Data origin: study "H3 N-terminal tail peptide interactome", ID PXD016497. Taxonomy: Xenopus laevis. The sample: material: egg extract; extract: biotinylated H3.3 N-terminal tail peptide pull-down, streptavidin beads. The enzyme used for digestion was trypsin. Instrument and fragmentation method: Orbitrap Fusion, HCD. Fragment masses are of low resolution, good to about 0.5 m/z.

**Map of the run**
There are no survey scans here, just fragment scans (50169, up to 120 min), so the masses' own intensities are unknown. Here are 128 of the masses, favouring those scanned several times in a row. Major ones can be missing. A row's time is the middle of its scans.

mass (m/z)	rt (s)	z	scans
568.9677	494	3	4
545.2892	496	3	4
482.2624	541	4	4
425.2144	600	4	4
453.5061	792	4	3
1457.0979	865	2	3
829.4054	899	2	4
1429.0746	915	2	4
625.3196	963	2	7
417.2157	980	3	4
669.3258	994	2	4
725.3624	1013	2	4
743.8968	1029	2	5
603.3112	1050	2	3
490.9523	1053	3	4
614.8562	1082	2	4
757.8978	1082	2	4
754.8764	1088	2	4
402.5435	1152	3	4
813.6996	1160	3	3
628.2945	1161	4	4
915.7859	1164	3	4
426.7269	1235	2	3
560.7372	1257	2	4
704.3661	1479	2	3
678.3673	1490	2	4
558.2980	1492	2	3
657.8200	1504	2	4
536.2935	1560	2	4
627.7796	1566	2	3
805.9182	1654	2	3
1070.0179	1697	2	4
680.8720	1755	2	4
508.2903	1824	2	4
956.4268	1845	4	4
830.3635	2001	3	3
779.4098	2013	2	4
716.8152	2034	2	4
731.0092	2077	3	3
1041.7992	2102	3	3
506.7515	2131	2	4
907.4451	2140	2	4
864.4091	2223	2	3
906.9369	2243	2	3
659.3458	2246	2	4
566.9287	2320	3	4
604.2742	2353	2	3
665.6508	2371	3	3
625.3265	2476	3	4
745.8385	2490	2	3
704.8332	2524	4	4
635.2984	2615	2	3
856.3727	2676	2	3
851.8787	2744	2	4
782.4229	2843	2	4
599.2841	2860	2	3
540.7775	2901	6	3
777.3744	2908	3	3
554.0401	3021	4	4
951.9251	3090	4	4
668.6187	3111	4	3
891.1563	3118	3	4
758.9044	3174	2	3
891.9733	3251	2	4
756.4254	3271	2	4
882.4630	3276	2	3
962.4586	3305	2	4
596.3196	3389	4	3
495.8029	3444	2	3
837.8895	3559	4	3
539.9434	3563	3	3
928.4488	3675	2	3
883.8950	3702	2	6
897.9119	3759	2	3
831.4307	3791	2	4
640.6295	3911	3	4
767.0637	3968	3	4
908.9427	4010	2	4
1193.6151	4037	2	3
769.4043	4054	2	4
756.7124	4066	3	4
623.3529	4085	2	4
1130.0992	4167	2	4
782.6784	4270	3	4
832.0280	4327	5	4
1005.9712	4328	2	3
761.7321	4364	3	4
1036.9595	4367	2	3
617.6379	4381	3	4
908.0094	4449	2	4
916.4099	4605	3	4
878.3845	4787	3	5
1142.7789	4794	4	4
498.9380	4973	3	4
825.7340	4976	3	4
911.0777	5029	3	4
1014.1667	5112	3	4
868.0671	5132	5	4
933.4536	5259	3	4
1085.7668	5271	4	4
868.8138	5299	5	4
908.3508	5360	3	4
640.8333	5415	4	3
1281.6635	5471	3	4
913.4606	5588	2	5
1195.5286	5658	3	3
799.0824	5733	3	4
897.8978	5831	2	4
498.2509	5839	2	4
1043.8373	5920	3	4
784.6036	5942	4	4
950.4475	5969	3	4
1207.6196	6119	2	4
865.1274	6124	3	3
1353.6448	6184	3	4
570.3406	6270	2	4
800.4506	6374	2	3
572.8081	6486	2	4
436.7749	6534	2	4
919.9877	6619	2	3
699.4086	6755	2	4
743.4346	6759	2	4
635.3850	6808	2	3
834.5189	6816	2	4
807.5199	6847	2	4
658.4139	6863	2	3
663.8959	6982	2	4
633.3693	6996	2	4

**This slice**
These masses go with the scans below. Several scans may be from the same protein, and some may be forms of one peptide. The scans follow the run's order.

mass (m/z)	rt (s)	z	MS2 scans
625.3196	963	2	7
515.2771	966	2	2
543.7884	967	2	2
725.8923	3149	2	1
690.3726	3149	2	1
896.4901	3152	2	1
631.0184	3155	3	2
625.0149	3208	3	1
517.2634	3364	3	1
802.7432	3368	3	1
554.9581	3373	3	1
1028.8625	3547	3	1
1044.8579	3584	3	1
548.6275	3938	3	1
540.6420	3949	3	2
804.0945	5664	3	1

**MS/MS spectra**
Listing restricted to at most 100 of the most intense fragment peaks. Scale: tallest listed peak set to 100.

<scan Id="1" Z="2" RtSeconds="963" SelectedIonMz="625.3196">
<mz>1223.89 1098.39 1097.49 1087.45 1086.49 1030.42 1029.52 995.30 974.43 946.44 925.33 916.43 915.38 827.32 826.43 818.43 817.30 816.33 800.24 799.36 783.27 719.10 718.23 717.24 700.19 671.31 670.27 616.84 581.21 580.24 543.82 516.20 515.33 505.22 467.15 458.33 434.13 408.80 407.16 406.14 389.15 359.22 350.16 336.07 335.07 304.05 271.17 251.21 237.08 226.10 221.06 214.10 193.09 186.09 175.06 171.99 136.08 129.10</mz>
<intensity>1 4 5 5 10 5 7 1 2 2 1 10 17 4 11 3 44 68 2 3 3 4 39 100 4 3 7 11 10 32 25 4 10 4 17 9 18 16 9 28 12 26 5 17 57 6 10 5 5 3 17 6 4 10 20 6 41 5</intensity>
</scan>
Likeliest peptide: YGNVVHLYER
Certainty: near certain
From: Pyruvate carboxylase (LOC108715122, A0A1L8GCZ4)
What each peak is: y1 175.06; a2 193.09; b2 221.06; y2 304.05; b3 335.07; y5-18(2+) 350.16; y5(2+) 359.22; a4 406.14; y6(2+) 408.80; b4 434.13; y7(2+) 458.33; y3 467.15; a5 505.22; y8(2+) or b5-18 515.33; y9(2+) 543.82; y4 580.24; y4 isotope 581.21; b6 670.27; b6 isotope 671.31; y5-17 700.19; y5 717.24; y5 isotope 718.23; b7 783.27; y6-17 799.36; y6-17 isotope 800.24; y6 816.33; y6 isotope 817.30; y7 915.38; y7 isotope 916.43; b8 946.44; y8 1029.52; y8 isotope 1030.42; y9 1086.49; y9 isotope 1087.45

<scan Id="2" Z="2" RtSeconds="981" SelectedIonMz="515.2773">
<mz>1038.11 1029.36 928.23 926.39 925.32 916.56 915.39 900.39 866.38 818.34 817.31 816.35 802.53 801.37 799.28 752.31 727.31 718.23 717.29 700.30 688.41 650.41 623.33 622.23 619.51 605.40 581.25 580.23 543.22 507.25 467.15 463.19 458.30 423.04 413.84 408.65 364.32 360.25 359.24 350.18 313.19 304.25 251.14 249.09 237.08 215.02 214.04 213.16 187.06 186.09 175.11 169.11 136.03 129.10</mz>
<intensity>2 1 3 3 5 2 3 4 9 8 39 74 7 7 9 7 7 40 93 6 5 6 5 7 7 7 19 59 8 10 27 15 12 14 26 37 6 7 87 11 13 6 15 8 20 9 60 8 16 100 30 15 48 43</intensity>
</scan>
Relative to scan 1, this peptide measures about 220.08 Da lighter. Shared peaks include scan 1's y3, y4, y5, y5(2+), y6, y6(2+), y7 and y7(2+). Shifted by that mass: scan 1's b4 to 214.04 (b2 here).
Likeliest peptide: NVVHLYER
Certainty: near certain
From: Pyruvate carboxylase (LOC108715122, A0A1L8GCZ4)
What each peak is: Imm-Y 136.03; y1 175.11; a2 186.09; b2 214.04; y2 304.25; b3 313.19; y5-18(2+) 350.18; y5(2+) 359.24; y6(2+) 408.65; y7(2+) 458.30; y3 467.15; p-17(2+) 507.25; y4 580.23; y4 isotope 581.25; y5-17 700.30; y5 717.29; y5 isotope 718.23; y6-17 799.28; y6 816.35; y6 isotope 817.31; y7 915.39; y7 isotope 916.56

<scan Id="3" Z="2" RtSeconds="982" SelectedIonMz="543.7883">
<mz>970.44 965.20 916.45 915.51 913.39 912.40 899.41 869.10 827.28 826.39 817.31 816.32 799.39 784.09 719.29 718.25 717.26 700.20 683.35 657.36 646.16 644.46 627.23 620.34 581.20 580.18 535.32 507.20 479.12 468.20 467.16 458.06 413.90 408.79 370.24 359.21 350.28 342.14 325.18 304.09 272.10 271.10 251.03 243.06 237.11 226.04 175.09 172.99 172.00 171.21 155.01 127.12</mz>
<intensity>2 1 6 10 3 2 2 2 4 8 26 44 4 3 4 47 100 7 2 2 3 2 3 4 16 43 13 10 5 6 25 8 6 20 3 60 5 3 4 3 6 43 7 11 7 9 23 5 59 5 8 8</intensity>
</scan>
Relative to scan 2, this peptide measures about 57.02 Da heavier. Recurring here: scan 2's y3, y4, y5, y5(2+), y6, y6(2+), y7 and y7(2+). Moved by the same mass: scan 2's b2 to 271.10 (b3 here), b3 to 370.24 (b4 here).
Likeliest peptide: GNVVHLYER
Certainty: near certain
From: Pyruvate carboxylase (LOC108715122, A0A1L8GCZ4)
What each peak is: b2-17 155.01; b2 172.00; y1 175.09; a3 243.06; b3 271.10; y2 304.09; a4 342.14; y5(2+) 359.21; b4 370.24; y6(2+) 408.79; y7(2+) 458.06; y3 467.16; y3 isotope 468.20; b5 507.20; y4 580.18; y4 isotope 581.20; b6 620.34; y5-17 700.20; y5 717.26; y5 isotope 718.25; y6-17 799.39; y6 816.32; y6 isotope 817.31; b8 912.40; y7 915.51; y7 isotope 916.45

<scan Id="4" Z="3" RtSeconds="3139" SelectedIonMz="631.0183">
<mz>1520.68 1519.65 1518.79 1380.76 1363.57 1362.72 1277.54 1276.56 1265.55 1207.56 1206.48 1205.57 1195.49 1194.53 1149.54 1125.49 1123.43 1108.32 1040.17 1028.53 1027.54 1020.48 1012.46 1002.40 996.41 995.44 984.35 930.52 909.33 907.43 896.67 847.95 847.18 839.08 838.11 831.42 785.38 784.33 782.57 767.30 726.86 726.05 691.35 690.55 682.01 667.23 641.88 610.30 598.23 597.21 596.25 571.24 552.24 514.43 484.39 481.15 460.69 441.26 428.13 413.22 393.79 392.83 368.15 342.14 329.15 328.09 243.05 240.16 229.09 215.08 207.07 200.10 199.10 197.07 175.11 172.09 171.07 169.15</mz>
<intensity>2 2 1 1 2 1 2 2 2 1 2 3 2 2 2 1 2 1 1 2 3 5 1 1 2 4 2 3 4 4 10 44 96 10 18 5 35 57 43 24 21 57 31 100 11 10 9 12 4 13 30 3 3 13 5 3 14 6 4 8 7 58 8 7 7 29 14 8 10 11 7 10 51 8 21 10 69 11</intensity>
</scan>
Likeliest peptide: VVEIAPAAQLDPQLRDR
Certainty: near certain
From: Pyruvate carboxylase (LOC108715122, A0A1L8GCZ4)
What each peak is: a2 171.07; y1 175.11; b2 199.10; b3 328.09; y6(2+) 392.83; a4 413.22; b4 441.26; y12(3+) 460.69; y9(2+) 571.24; y11(2+) 641.88; b13(2+) 667.23; y12(2+) 690.55; y13(2+) 726.05; y6-17 767.30; y14(2+) 782.57; y6 784.33; y6 isotope 785.38; y15-18(2+) 838.11; y15(2+) 847.18; y16(2+) 896.67; y8-17 995.44; y8-17 isotope 996.41; y8 1012.46

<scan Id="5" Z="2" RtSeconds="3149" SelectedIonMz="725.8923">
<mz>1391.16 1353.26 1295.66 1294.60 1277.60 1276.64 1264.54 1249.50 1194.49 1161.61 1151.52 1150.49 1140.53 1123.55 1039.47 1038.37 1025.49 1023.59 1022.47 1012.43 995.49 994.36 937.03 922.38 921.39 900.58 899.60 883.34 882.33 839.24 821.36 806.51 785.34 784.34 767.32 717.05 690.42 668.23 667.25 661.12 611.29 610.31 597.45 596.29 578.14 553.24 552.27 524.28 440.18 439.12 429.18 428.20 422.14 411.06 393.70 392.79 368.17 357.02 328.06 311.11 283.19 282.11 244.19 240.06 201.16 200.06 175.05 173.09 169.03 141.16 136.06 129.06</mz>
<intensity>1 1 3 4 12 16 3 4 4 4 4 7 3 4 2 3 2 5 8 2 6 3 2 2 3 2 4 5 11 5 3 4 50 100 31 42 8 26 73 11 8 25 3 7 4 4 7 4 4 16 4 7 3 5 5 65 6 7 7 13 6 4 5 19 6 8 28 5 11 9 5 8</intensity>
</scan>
Relative to scan 4, the neutral mass is about 440.26 Da lighter. Shared peaks include scan 4's y1, y6, y6(2+), y8 and y12(2+).
Likeliest peptide: APAAQLDPQLRDR
Certainty: near certain
From: Pyruvate carboxylase (LOC108715122, A0A1L8GCZ4)
What each peak is: a2 141.16; b2 169.03; y1 175.05; b3 240.06; a4 283.19; b4 311.11; y6(2+) 392.79; b5-17 422.14; y3-18 428.20; b5 439.12; b5 isotope 440.18; a6 524.28; b6 552.27; b7 667.25; b7 isotope 668.23; y12(2+) 690.42; p-18(2+) 717.05; y6-17 767.32; y6 784.34; y6 isotope 785.34; y7-17 882.33; y7-17 isotope 883.34; y8-17 995.49; y8 1012.43; y9-17 1123.55; y9 1140.53; b11 1161.61; y10-17 1194.49; y11-18 1264.54; b12 1276.64; b12 isotope 1277.60

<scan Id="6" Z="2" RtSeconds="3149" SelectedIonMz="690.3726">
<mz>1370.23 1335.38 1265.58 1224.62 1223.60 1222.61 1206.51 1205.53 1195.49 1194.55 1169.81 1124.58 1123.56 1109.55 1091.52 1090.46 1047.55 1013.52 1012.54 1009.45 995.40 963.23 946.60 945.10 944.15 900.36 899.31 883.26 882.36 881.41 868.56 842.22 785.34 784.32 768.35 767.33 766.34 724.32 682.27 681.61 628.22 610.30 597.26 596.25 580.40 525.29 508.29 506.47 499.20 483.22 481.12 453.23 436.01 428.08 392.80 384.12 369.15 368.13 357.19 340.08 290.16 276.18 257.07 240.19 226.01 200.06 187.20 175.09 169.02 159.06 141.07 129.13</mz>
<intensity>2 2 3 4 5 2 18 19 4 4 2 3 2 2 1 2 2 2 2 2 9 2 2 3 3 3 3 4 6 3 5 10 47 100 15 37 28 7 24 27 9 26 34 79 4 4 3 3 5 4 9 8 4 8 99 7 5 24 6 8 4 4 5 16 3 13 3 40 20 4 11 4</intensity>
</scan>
Relative to scan 5, this peptide measures about 71.04 Da lighter. Shared peaks include scan 5's y1, y6, y6(2+) and y8. Moved by the same mass: scan 5's b3 to 169.02 (b2 here), b4 to 240.19 (b3 here), b5 to 368.13 (b4 here), b6 to 481.12 (b5 here), b7 to 596.25 (b6 here).
Likeliest peptide: PAAQLDPQLRDR
Certainty: near certain
From: Pyruvate carboxylase (LOC108715122, A0A1L8GCZ4)
What each peak is: a2 141.07; b2 169.02; y1 175.09; b3 240.19; y2 290.16; a4 340.08; b4 368.13; b4 isotope 369.15; y6(2+) 392.80; y3-18 428.08; a5 453.23; b5 481.12; b6 596.25; b6 isotope 597.26; p-18(2+) 681.61; p-17(2+) 682.27; y6-18 766.34; y6-17 767.33; y6-17 isotope 768.35; y6 784.32; y6 isotope 785.34; y7-18 881.41; y7-17 882.36; y7-17 isotope 883.26; y7 899.31; y8-17 995.40; y8 1012.54; y8 isotope 1013.52; b10 1090.46; y9-17 1123.56; y10-17 1194.55; b11 1205.53; y11-17 1265.58

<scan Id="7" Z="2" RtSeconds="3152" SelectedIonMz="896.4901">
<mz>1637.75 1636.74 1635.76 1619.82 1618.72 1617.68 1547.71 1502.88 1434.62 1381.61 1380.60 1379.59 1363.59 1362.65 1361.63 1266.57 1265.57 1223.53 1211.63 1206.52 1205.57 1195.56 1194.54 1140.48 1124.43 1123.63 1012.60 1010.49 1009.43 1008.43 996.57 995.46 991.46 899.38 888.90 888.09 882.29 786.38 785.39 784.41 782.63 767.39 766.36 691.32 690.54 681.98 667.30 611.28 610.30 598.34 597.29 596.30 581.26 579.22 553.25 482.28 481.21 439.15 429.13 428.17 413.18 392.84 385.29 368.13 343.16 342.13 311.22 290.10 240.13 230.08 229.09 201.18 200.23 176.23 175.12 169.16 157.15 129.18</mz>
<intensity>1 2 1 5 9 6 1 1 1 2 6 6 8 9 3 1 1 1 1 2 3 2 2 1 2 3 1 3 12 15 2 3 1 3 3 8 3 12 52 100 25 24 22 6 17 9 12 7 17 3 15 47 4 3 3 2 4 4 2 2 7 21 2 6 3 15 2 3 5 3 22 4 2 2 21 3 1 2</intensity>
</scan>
Relative to scan 4, the neutral mass is about 99.07 Da lighter. Shared peaks include scan 4's y1, y6, y12(2+) and y14(2+). Moved by the same mass: that scan's b3 to 229.09 (b2 here), b4 to 342.13 (b3 here).
Likeliest peptide: VEIAPAAQLDPQLRDR
Certainty: near certain
From: Pyruvate carboxylase (LOC108715122, A0A1L8GCZ4)
What each peak is: y1 175.12; a2 201.18; b2 229.09; y2 290.10; b3 342.13; a4 385.29; b4 413.18; y3-18 428.17; a6 553.25; b6 581.26; y12(2+) 690.54; y6-18 766.36; y6-17 767.39; y14(2+) 782.63; y6 784.41; y6 isotope 785.39; y7 899.38; b10-17 991.46; y8-17 995.46; y8-17 isotope 996.57; b10 1008.43; b10 isotope 1009.43; y9-17 1123.63; y9-17 isotope 1124.43; a12 1205.57; y12-18 1361.63; y12-17 1362.65; y12-17 isotope 1363.59; y12 1379.59; y12 isotope 1380.60; b14 1502.88; b15 1617.68

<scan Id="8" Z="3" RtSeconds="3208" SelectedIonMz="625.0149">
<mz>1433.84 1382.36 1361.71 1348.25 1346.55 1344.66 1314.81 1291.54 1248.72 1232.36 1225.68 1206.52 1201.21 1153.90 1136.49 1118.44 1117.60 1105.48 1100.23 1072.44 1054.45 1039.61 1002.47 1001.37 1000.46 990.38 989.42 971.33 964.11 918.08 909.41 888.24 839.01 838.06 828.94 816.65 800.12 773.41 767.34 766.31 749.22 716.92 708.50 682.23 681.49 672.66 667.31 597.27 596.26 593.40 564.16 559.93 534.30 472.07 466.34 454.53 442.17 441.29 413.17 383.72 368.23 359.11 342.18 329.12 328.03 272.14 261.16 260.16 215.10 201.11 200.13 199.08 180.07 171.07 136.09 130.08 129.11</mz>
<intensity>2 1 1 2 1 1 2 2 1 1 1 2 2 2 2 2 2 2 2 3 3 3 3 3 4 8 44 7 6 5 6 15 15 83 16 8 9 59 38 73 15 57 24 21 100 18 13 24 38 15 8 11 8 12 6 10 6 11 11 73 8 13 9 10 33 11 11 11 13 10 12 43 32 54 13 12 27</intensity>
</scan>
Compared with scan 4, the neutral mass is about 18.01 Da lighter. Recurring here: scan 4's b2, b3 and b13(2+). Shifted by that mass, divided by the ion's charge: that scan's y6 to 766.31, y6(2+) to 383.72, y12(2+) to 681.49, y12(3+) to 454.53, y13(2+) to 716.92.
Likeliest peptide: VVEIAPAAQLDPQLRD[Dehydrated]R
Certainty: very likely
From: Pyruvate carboxylase (LOC108715122, A0A1L8GCZ4)
What each peak is: a2 171.07; b2 199.08; y2 272.14; b3 328.03; y6(2+) 383.72; a4 413.17; b4 or y7(2+) 441.29; y12(3+) 454.53; b13(2+) 667.31; y12(2+) 681.49; y13(2+) 716.92; y6-17 749.22; y6 766.31; y6 isotope 767.34; y14(2+) 773.41; y15-18(2+) 828.94; y15(2+) 838.06; y12 1361.71

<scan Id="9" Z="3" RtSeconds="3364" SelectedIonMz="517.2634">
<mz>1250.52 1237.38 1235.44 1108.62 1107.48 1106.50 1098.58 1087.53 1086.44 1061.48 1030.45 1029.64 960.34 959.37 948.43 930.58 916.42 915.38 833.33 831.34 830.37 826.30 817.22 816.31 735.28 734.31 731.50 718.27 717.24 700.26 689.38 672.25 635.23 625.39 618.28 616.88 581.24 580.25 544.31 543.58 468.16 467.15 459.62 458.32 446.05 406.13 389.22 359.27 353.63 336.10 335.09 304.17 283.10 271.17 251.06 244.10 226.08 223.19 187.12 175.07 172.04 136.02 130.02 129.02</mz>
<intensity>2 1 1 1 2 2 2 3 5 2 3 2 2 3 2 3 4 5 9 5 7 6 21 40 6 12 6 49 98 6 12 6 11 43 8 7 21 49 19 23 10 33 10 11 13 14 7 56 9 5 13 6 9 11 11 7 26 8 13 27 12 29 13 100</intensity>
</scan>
Relative to scan 1, this peptide measures about 300.14 Da heavier. Recurring here: scan 1's y3, y4, y5, y6, y7, y7(2+), y9 and y9(2+). Shifted by that mass: scan 1's b3 to 635.23 (b6 here), b4 to 734.31 (b7 here).
Likeliest peptide: GDKYGNVVHLYER
Certainty: near certain
From: Pyruvate carboxylase (LOC108715122, A0A1L8GCZ4)
What each peak is: Imm-Y 136.02; y1 175.07; b3-18 283.10; y2 304.17; y5(2+) or b7-17(2+) 359.27; b4-18 446.05; y7(2+) 458.32; y3 467.15; y3 isotope 468.16; y9(2+) 543.58; y4 580.25; y4 isotope 581.24; b6-17 618.28; y10(2+) 625.39; b6 635.23; y11(2+) 689.38; y5-17 700.26; y5 717.24; y5 isotope 718.27; b7 734.31; b7 isotope 735.28; y6 816.31; y6 isotope 817.22; b8 833.33; y7 915.38; y9 1086.44; y9 isotope 1087.53

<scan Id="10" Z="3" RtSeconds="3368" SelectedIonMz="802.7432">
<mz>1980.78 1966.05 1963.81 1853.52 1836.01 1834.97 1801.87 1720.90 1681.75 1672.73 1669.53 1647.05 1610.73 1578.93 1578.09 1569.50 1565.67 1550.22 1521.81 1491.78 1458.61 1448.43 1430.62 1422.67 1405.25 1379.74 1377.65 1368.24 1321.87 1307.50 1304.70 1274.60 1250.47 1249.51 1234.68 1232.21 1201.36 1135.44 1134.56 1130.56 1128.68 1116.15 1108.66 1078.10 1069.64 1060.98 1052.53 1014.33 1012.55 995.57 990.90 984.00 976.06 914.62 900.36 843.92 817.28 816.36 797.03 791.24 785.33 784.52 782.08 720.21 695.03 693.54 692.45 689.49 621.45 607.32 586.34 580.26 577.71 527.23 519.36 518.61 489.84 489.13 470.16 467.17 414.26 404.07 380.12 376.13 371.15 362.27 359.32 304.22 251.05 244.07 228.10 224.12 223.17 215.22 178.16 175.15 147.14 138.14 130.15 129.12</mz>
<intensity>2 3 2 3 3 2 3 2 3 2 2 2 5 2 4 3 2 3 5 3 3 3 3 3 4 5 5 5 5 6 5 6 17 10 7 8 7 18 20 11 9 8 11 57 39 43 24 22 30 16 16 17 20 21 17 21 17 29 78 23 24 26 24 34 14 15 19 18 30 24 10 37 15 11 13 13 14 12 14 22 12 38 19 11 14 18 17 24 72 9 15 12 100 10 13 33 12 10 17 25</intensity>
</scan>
Likeliest peptide: unidentified

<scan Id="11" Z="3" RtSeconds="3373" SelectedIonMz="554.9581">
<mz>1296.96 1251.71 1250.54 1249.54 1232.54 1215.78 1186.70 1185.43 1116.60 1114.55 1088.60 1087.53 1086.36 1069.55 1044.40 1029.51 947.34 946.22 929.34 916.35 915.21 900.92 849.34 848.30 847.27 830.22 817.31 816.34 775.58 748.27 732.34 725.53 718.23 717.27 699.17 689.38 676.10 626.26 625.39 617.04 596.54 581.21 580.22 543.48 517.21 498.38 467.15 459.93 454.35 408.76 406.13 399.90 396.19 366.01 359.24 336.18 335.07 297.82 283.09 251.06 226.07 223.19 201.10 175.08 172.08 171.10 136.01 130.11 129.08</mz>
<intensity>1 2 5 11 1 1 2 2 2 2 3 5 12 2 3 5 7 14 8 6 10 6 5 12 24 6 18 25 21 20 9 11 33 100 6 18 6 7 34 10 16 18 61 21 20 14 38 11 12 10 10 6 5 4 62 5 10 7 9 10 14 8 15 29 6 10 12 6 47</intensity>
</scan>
Compared with scan 9, this peptide measures about 113.08 Da heavier. Recurring here: that scan's y1, y3, y4, y5, y6, y9, y10(2+) and y11(2+). Shifted by that mass: scan 9's b6 to 748.27 (b7 here), b7 to 847.27 (b8 here).
Likeliest peptide: LGDKYGNVVHLYER
Certainty: near certain
From: Pyruvate carboxylase (LOC108715122, A0A1L8GCZ4)
What each peak is: Imm-Y 136.01; b2 171.10; y1 175.08; y5(2+) 359.24; b4-18 396.19; y6(2+) 408.76; y11(3+) 459.93; y3 467.15; y12(3+) 498.38; y13(3+) 517.21; y4 580.22; y4 isotope 581.21; y10(2+) 625.39; y11(2+) 689.38; y5-18 699.17; y5 717.27; y5 isotope 718.23; b7 748.27; y13(2+) 775.58; y6 816.34; b8-17 830.22; b8 847.27; b8 isotope 848.30; b9-17 929.34; y8 1029.51; y9-17 1069.55; y9 1086.36; y9 isotope 1087.53; y10 1249.54; y10 isotope 1250.54

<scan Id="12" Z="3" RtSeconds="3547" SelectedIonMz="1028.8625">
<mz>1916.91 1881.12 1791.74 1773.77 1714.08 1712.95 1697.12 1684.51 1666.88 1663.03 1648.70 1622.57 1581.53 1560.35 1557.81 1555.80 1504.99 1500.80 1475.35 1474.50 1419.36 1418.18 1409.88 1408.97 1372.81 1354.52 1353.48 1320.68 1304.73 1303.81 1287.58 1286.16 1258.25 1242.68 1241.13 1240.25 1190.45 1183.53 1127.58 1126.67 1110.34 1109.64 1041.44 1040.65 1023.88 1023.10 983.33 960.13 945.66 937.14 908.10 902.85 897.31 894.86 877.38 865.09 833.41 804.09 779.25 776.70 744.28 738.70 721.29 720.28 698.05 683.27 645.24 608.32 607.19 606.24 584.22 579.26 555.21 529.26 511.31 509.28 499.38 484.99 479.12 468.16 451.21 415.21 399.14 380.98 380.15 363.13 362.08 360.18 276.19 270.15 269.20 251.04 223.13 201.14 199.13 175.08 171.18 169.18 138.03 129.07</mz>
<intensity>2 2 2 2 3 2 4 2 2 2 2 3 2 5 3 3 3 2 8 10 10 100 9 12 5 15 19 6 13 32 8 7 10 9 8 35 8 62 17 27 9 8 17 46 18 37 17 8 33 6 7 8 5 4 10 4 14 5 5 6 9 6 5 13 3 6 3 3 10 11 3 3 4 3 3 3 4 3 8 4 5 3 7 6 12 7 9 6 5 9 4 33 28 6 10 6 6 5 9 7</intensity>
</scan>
Likeliest peptide: HIEVQILGDKYGNVVHLYERDCSIQR
Certainty: near certain
From: Pyruvate carboxylase (LOC108715122, A0A1L8GCZ4)
What each peak is: y1 175.08; a2 223.13; b2 251.04; b3-18 362.08; b3 380.15; y3-17 399.14; a4 451.21; b4 479.12; a5 579.26; y5 606.24; b6 720.28; b7 or b15(2+) 833.41; y7 877.38; y15(2+) 894.86; y24(3+) 945.66; y25(3+) 983.33; p-18(3+) 1023.10; y17(2+) 1040.65; y19(2+) 1126.67; y20(2+) 1183.53; b21(2+) 1240.25; y22(2+) 1303.81; y23(2+) or b12 1353.48; y24(2+) 1418.18; y25(2+) 1474.50

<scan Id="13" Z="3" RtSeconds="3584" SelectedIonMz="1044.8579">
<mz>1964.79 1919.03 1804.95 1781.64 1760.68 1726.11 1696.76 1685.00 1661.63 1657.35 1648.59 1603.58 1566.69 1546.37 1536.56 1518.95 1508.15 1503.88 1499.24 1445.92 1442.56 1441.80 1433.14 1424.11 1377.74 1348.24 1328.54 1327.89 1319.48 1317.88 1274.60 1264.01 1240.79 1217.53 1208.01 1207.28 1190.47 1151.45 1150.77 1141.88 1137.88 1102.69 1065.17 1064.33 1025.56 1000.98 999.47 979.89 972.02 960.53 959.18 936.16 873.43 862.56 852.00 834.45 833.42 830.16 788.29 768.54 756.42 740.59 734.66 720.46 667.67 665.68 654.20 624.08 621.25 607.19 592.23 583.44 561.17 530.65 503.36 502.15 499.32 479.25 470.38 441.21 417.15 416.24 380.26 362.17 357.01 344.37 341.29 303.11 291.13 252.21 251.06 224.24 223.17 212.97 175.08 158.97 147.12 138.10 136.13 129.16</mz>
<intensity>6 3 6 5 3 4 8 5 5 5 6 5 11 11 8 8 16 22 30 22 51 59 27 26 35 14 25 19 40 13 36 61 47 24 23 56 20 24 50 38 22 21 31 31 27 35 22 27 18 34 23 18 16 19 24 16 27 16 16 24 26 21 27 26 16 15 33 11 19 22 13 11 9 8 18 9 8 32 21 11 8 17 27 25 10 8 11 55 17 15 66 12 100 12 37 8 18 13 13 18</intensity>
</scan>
Relative to scan 12, the neutral mass is about 47.99 Da heavier. Shared peaks include scan 12's b2, b3, b4, b6 and y1. Shifted by that mass, divided by the ion's charge: that scan's y5 to 654.20, y17(2+) to 1064.33, y19(2+) to 1150.77, y20(2+) to 1207.28, y22(2+) to 1327.89.
Likeliest peptide: HIEVQILGDKYGNVVHLYERDC[Trioxidation]SIQR
Certainty: very likely
From: Pyruvate carboxylase (LOC108715122, A0A1L8GCZ4)
What each peak is: Imm-Y 136.13; y1 175.08; a2 223.17; b2 251.06; y2 303.11; b3-18 362.17; b3 380.26; y3 416.24; b4 479.25; b9(2+) or y4 503.36; b5 607.19; y5 654.20; y10(2+) 665.68; b6 720.46; b13(2+) or y11(2+) 734.66; b8-17 873.43; y25(3+) 999.47; y17(2+) 1064.33; y19(2+) 1150.77; y20(2+) 1207.28; y9 1217.53; y21(2+) 1264.01; y22(2+) 1327.89; y24(2+) 1441.80; y12 1566.69

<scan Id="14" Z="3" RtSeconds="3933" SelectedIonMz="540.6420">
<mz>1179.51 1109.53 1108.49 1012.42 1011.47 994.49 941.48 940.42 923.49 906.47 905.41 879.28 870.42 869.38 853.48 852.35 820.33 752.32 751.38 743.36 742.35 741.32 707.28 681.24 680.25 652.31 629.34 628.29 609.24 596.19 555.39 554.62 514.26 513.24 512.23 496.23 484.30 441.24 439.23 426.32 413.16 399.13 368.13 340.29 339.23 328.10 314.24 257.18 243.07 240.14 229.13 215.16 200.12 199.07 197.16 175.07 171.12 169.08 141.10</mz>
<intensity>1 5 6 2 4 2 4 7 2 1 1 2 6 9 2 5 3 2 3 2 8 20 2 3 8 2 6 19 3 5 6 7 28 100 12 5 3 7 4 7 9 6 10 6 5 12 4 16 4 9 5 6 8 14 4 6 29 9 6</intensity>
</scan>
Compared with scan 4, this peptide measures about 271.13 Da lighter. The peaks in common include that scan's b2, b3, b4 and y1. Moved by the same mass, divided by the ion's charge: that scan's y6 to 513.24 (y4 here), y6(2+) to 257.18 (y4(2+) here), y8 to 741.32 (y6 here).
Likeliest peptide: VVEIAPAAQLDPQLR
Certainty: near certain
From: Pyruvate carboxylase (LOC108715122, A0A1L8GCZ4)
What each peak is: a2 171.12; y1 175.07; b2 199.07; y4(2+) 257.18; b3 328.10; y3-17 399.13; a4 413.16; y7-18(2+) 426.32; b4 441.24; y4-17 496.23; b5 512.23; y4 513.24; y4 isotope 514.26; b6 609.24; y5 628.29; y5 isotope 629.34; b7 680.25; b7 isotope 681.24; y6 741.32; y6 isotope 742.35; b8 751.38; b8 isotope 752.32; y7-17 852.35; y7-17 isotope 853.48; y7 869.38; y7 isotope 870.42; b9 879.28; y8 940.42; y8 isotope 941.48; y9 1011.47; y9 isotope 1012.42; y10 1108.49; y10 isotope 1109.53; y11 1179.51

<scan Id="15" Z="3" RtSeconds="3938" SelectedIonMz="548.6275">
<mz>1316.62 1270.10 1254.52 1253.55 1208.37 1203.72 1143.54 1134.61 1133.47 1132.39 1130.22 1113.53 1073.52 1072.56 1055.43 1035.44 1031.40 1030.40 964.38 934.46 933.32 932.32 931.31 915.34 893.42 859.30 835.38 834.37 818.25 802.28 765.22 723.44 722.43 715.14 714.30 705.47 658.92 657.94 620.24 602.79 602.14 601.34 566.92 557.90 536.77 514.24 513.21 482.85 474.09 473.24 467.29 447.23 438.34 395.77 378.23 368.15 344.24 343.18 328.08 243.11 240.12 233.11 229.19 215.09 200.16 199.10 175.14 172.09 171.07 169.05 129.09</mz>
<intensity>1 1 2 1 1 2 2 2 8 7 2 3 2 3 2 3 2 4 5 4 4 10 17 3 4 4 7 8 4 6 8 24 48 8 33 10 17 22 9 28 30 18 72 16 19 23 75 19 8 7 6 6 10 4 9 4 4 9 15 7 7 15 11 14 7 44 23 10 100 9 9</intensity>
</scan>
Relative to scan 14, the neutral mass is about 23.96 Da heavier. Recurring here: that scan's b2, b3, y1 and y4. Shifted by that mass: that scan's y6 to 765.22, y7 to 893.42, y8 to 964.38, y9 to 1035.44, y10 to 1132.39.
Likeliest peptide: VVEIAPAAQLDPQLR, carrying an aluminium ion in place of three protons (+23.958 Da) at an undetermined site
Certainty: very likely
From: Pyruvate carboxylase (LOC108715122, A0A1L8GCZ4)
What each peak is: a2 171.07; y1 175.14; b2 199.10; b3 328.08; y7-18(2+) 438.34; y7(2+) 447.23; y8(2+) 482.85; y4 513.21; y4 isotope 514.24; y10(2+) 566.92; y11(2+) 602.14; y13-18(2+) 714.30; y6 765.22; y7 893.42; y8 964.38; y9 1035.44; b11-18 1113.53; y10 1132.39; y11 1203.72; y12 1316.62

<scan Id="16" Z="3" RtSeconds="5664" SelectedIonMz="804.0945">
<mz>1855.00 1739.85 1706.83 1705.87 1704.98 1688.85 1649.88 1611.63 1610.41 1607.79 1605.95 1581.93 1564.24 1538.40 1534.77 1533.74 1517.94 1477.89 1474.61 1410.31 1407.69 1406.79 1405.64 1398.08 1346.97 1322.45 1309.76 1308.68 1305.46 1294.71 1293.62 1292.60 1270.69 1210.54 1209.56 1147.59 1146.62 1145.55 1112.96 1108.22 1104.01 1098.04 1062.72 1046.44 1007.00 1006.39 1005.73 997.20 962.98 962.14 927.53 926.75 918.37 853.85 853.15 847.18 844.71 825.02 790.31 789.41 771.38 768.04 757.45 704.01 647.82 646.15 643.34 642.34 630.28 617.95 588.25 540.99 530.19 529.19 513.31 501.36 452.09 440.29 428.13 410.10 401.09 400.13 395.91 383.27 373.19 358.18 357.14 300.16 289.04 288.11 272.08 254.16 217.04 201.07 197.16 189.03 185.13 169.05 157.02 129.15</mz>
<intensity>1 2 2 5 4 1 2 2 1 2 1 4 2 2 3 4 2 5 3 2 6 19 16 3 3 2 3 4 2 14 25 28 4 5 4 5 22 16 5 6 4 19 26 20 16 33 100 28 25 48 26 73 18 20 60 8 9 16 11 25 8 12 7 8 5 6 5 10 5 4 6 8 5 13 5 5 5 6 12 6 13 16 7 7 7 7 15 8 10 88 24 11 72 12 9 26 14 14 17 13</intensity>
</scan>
Likeliest peptide: SEALSAFGNGALFVEKFIEKPR
Certainty: near certain
From: Pyruvate carboxylase (LOC108715122, A0A1L8GCZ4)
What each peak is: y1-18 157.02; a2 189.03; b4(2+) or y3(2+) 201.07; b2 217.04; y2-18 254.16; y2 272.08; b3 288.11; y3 400.13; y4 529.19; y4 isotope 530.19; y5 642.34; y5 isotope 643.34; y6-18 771.38; y6 789.41; y6 isotope 790.31; y15(2+) 853.15; y16(2+) 926.75; y17(2+) 962.14; y18(2+) 1005.73; b19(2+) 1006.39; y8 1046.44; y20(2+) 1098.04; y9 1145.55; y10 1292.60; y10 isotope 1293.62; y11 1405.64; y13 1533.74; y13 isotope 1534.77; y15 1704.98; y15 isotope 1705.87

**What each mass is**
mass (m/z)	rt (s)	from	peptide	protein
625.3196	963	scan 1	YGNVVHLYER	Pyruvate carboxylase (A0A1L8GCZ4)
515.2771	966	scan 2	NVVHLYER	Pyruvate carboxylase (A0A1L8GCZ4)
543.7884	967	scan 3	GNVVHLYER	Pyruvate carboxylase (A0A1L8GCZ4)
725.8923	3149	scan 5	APAAQLDPQLRDR	Pyruvate carboxylase (A0A1L8GCZ4)
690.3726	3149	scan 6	PAAQLDPQLRDR	Pyruvate carboxylase (A0A1L8GCZ4)
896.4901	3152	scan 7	VEIAPAAQLDPQLRDR	Pyruvate carboxylase (A0A1L8GCZ4)
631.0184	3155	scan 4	VVEIAPAAQLDPQLRDR	Pyruvate carboxylase (A0A1L8GCZ4)
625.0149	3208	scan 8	VVEIAPAAQLDPQLRD[Dehydrated]R	Pyruvate carboxylase (A0A1L8GCZ4)
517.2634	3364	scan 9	GDKYGNVVHLYER	Pyruvate carboxylase (A0A1L8GCZ4)
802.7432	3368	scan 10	no label	-
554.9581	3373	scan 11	LGDKYGNVVHLYER	Pyruvate carboxylase (A0A1L8GCZ4)
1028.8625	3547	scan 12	HIEVQILGDKYGNVVHLYERDCSIQR	Pyruvate carboxylase (A0A1L8GCZ4)
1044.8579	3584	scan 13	HIEVQILGDKYGNVVHLYERDC[Trioxidation]SIQR	Pyruvate carboxylase (A0A1L8GCZ4)
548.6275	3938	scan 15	VVEIAPAAQLDPQLR and an aluminium ion in place of three protons (+23.958 Da), position not fixed by the fragments	Pyruvate carboxylase (A0A1L8GCZ4)
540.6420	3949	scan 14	VVEIAPAAQLDPQLR	Pyruvate carboxylase (A0A1L8GCZ4)
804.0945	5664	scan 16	SEALSAFGNGALFVEKFIEKPR	Pyruvate carboxylase (A0A1L8GCZ4)

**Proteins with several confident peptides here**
- Scans 1, 2, 3, 4, 5, 6, 7, 8, 9, 11, 12, 13, 14, 15 and 16: 12 peptides of Pyruvate carboxylase (LOC108715122, A0A1L8GCZ4). These scans cover residues 222-269 and 274-290 of its 1177 residues.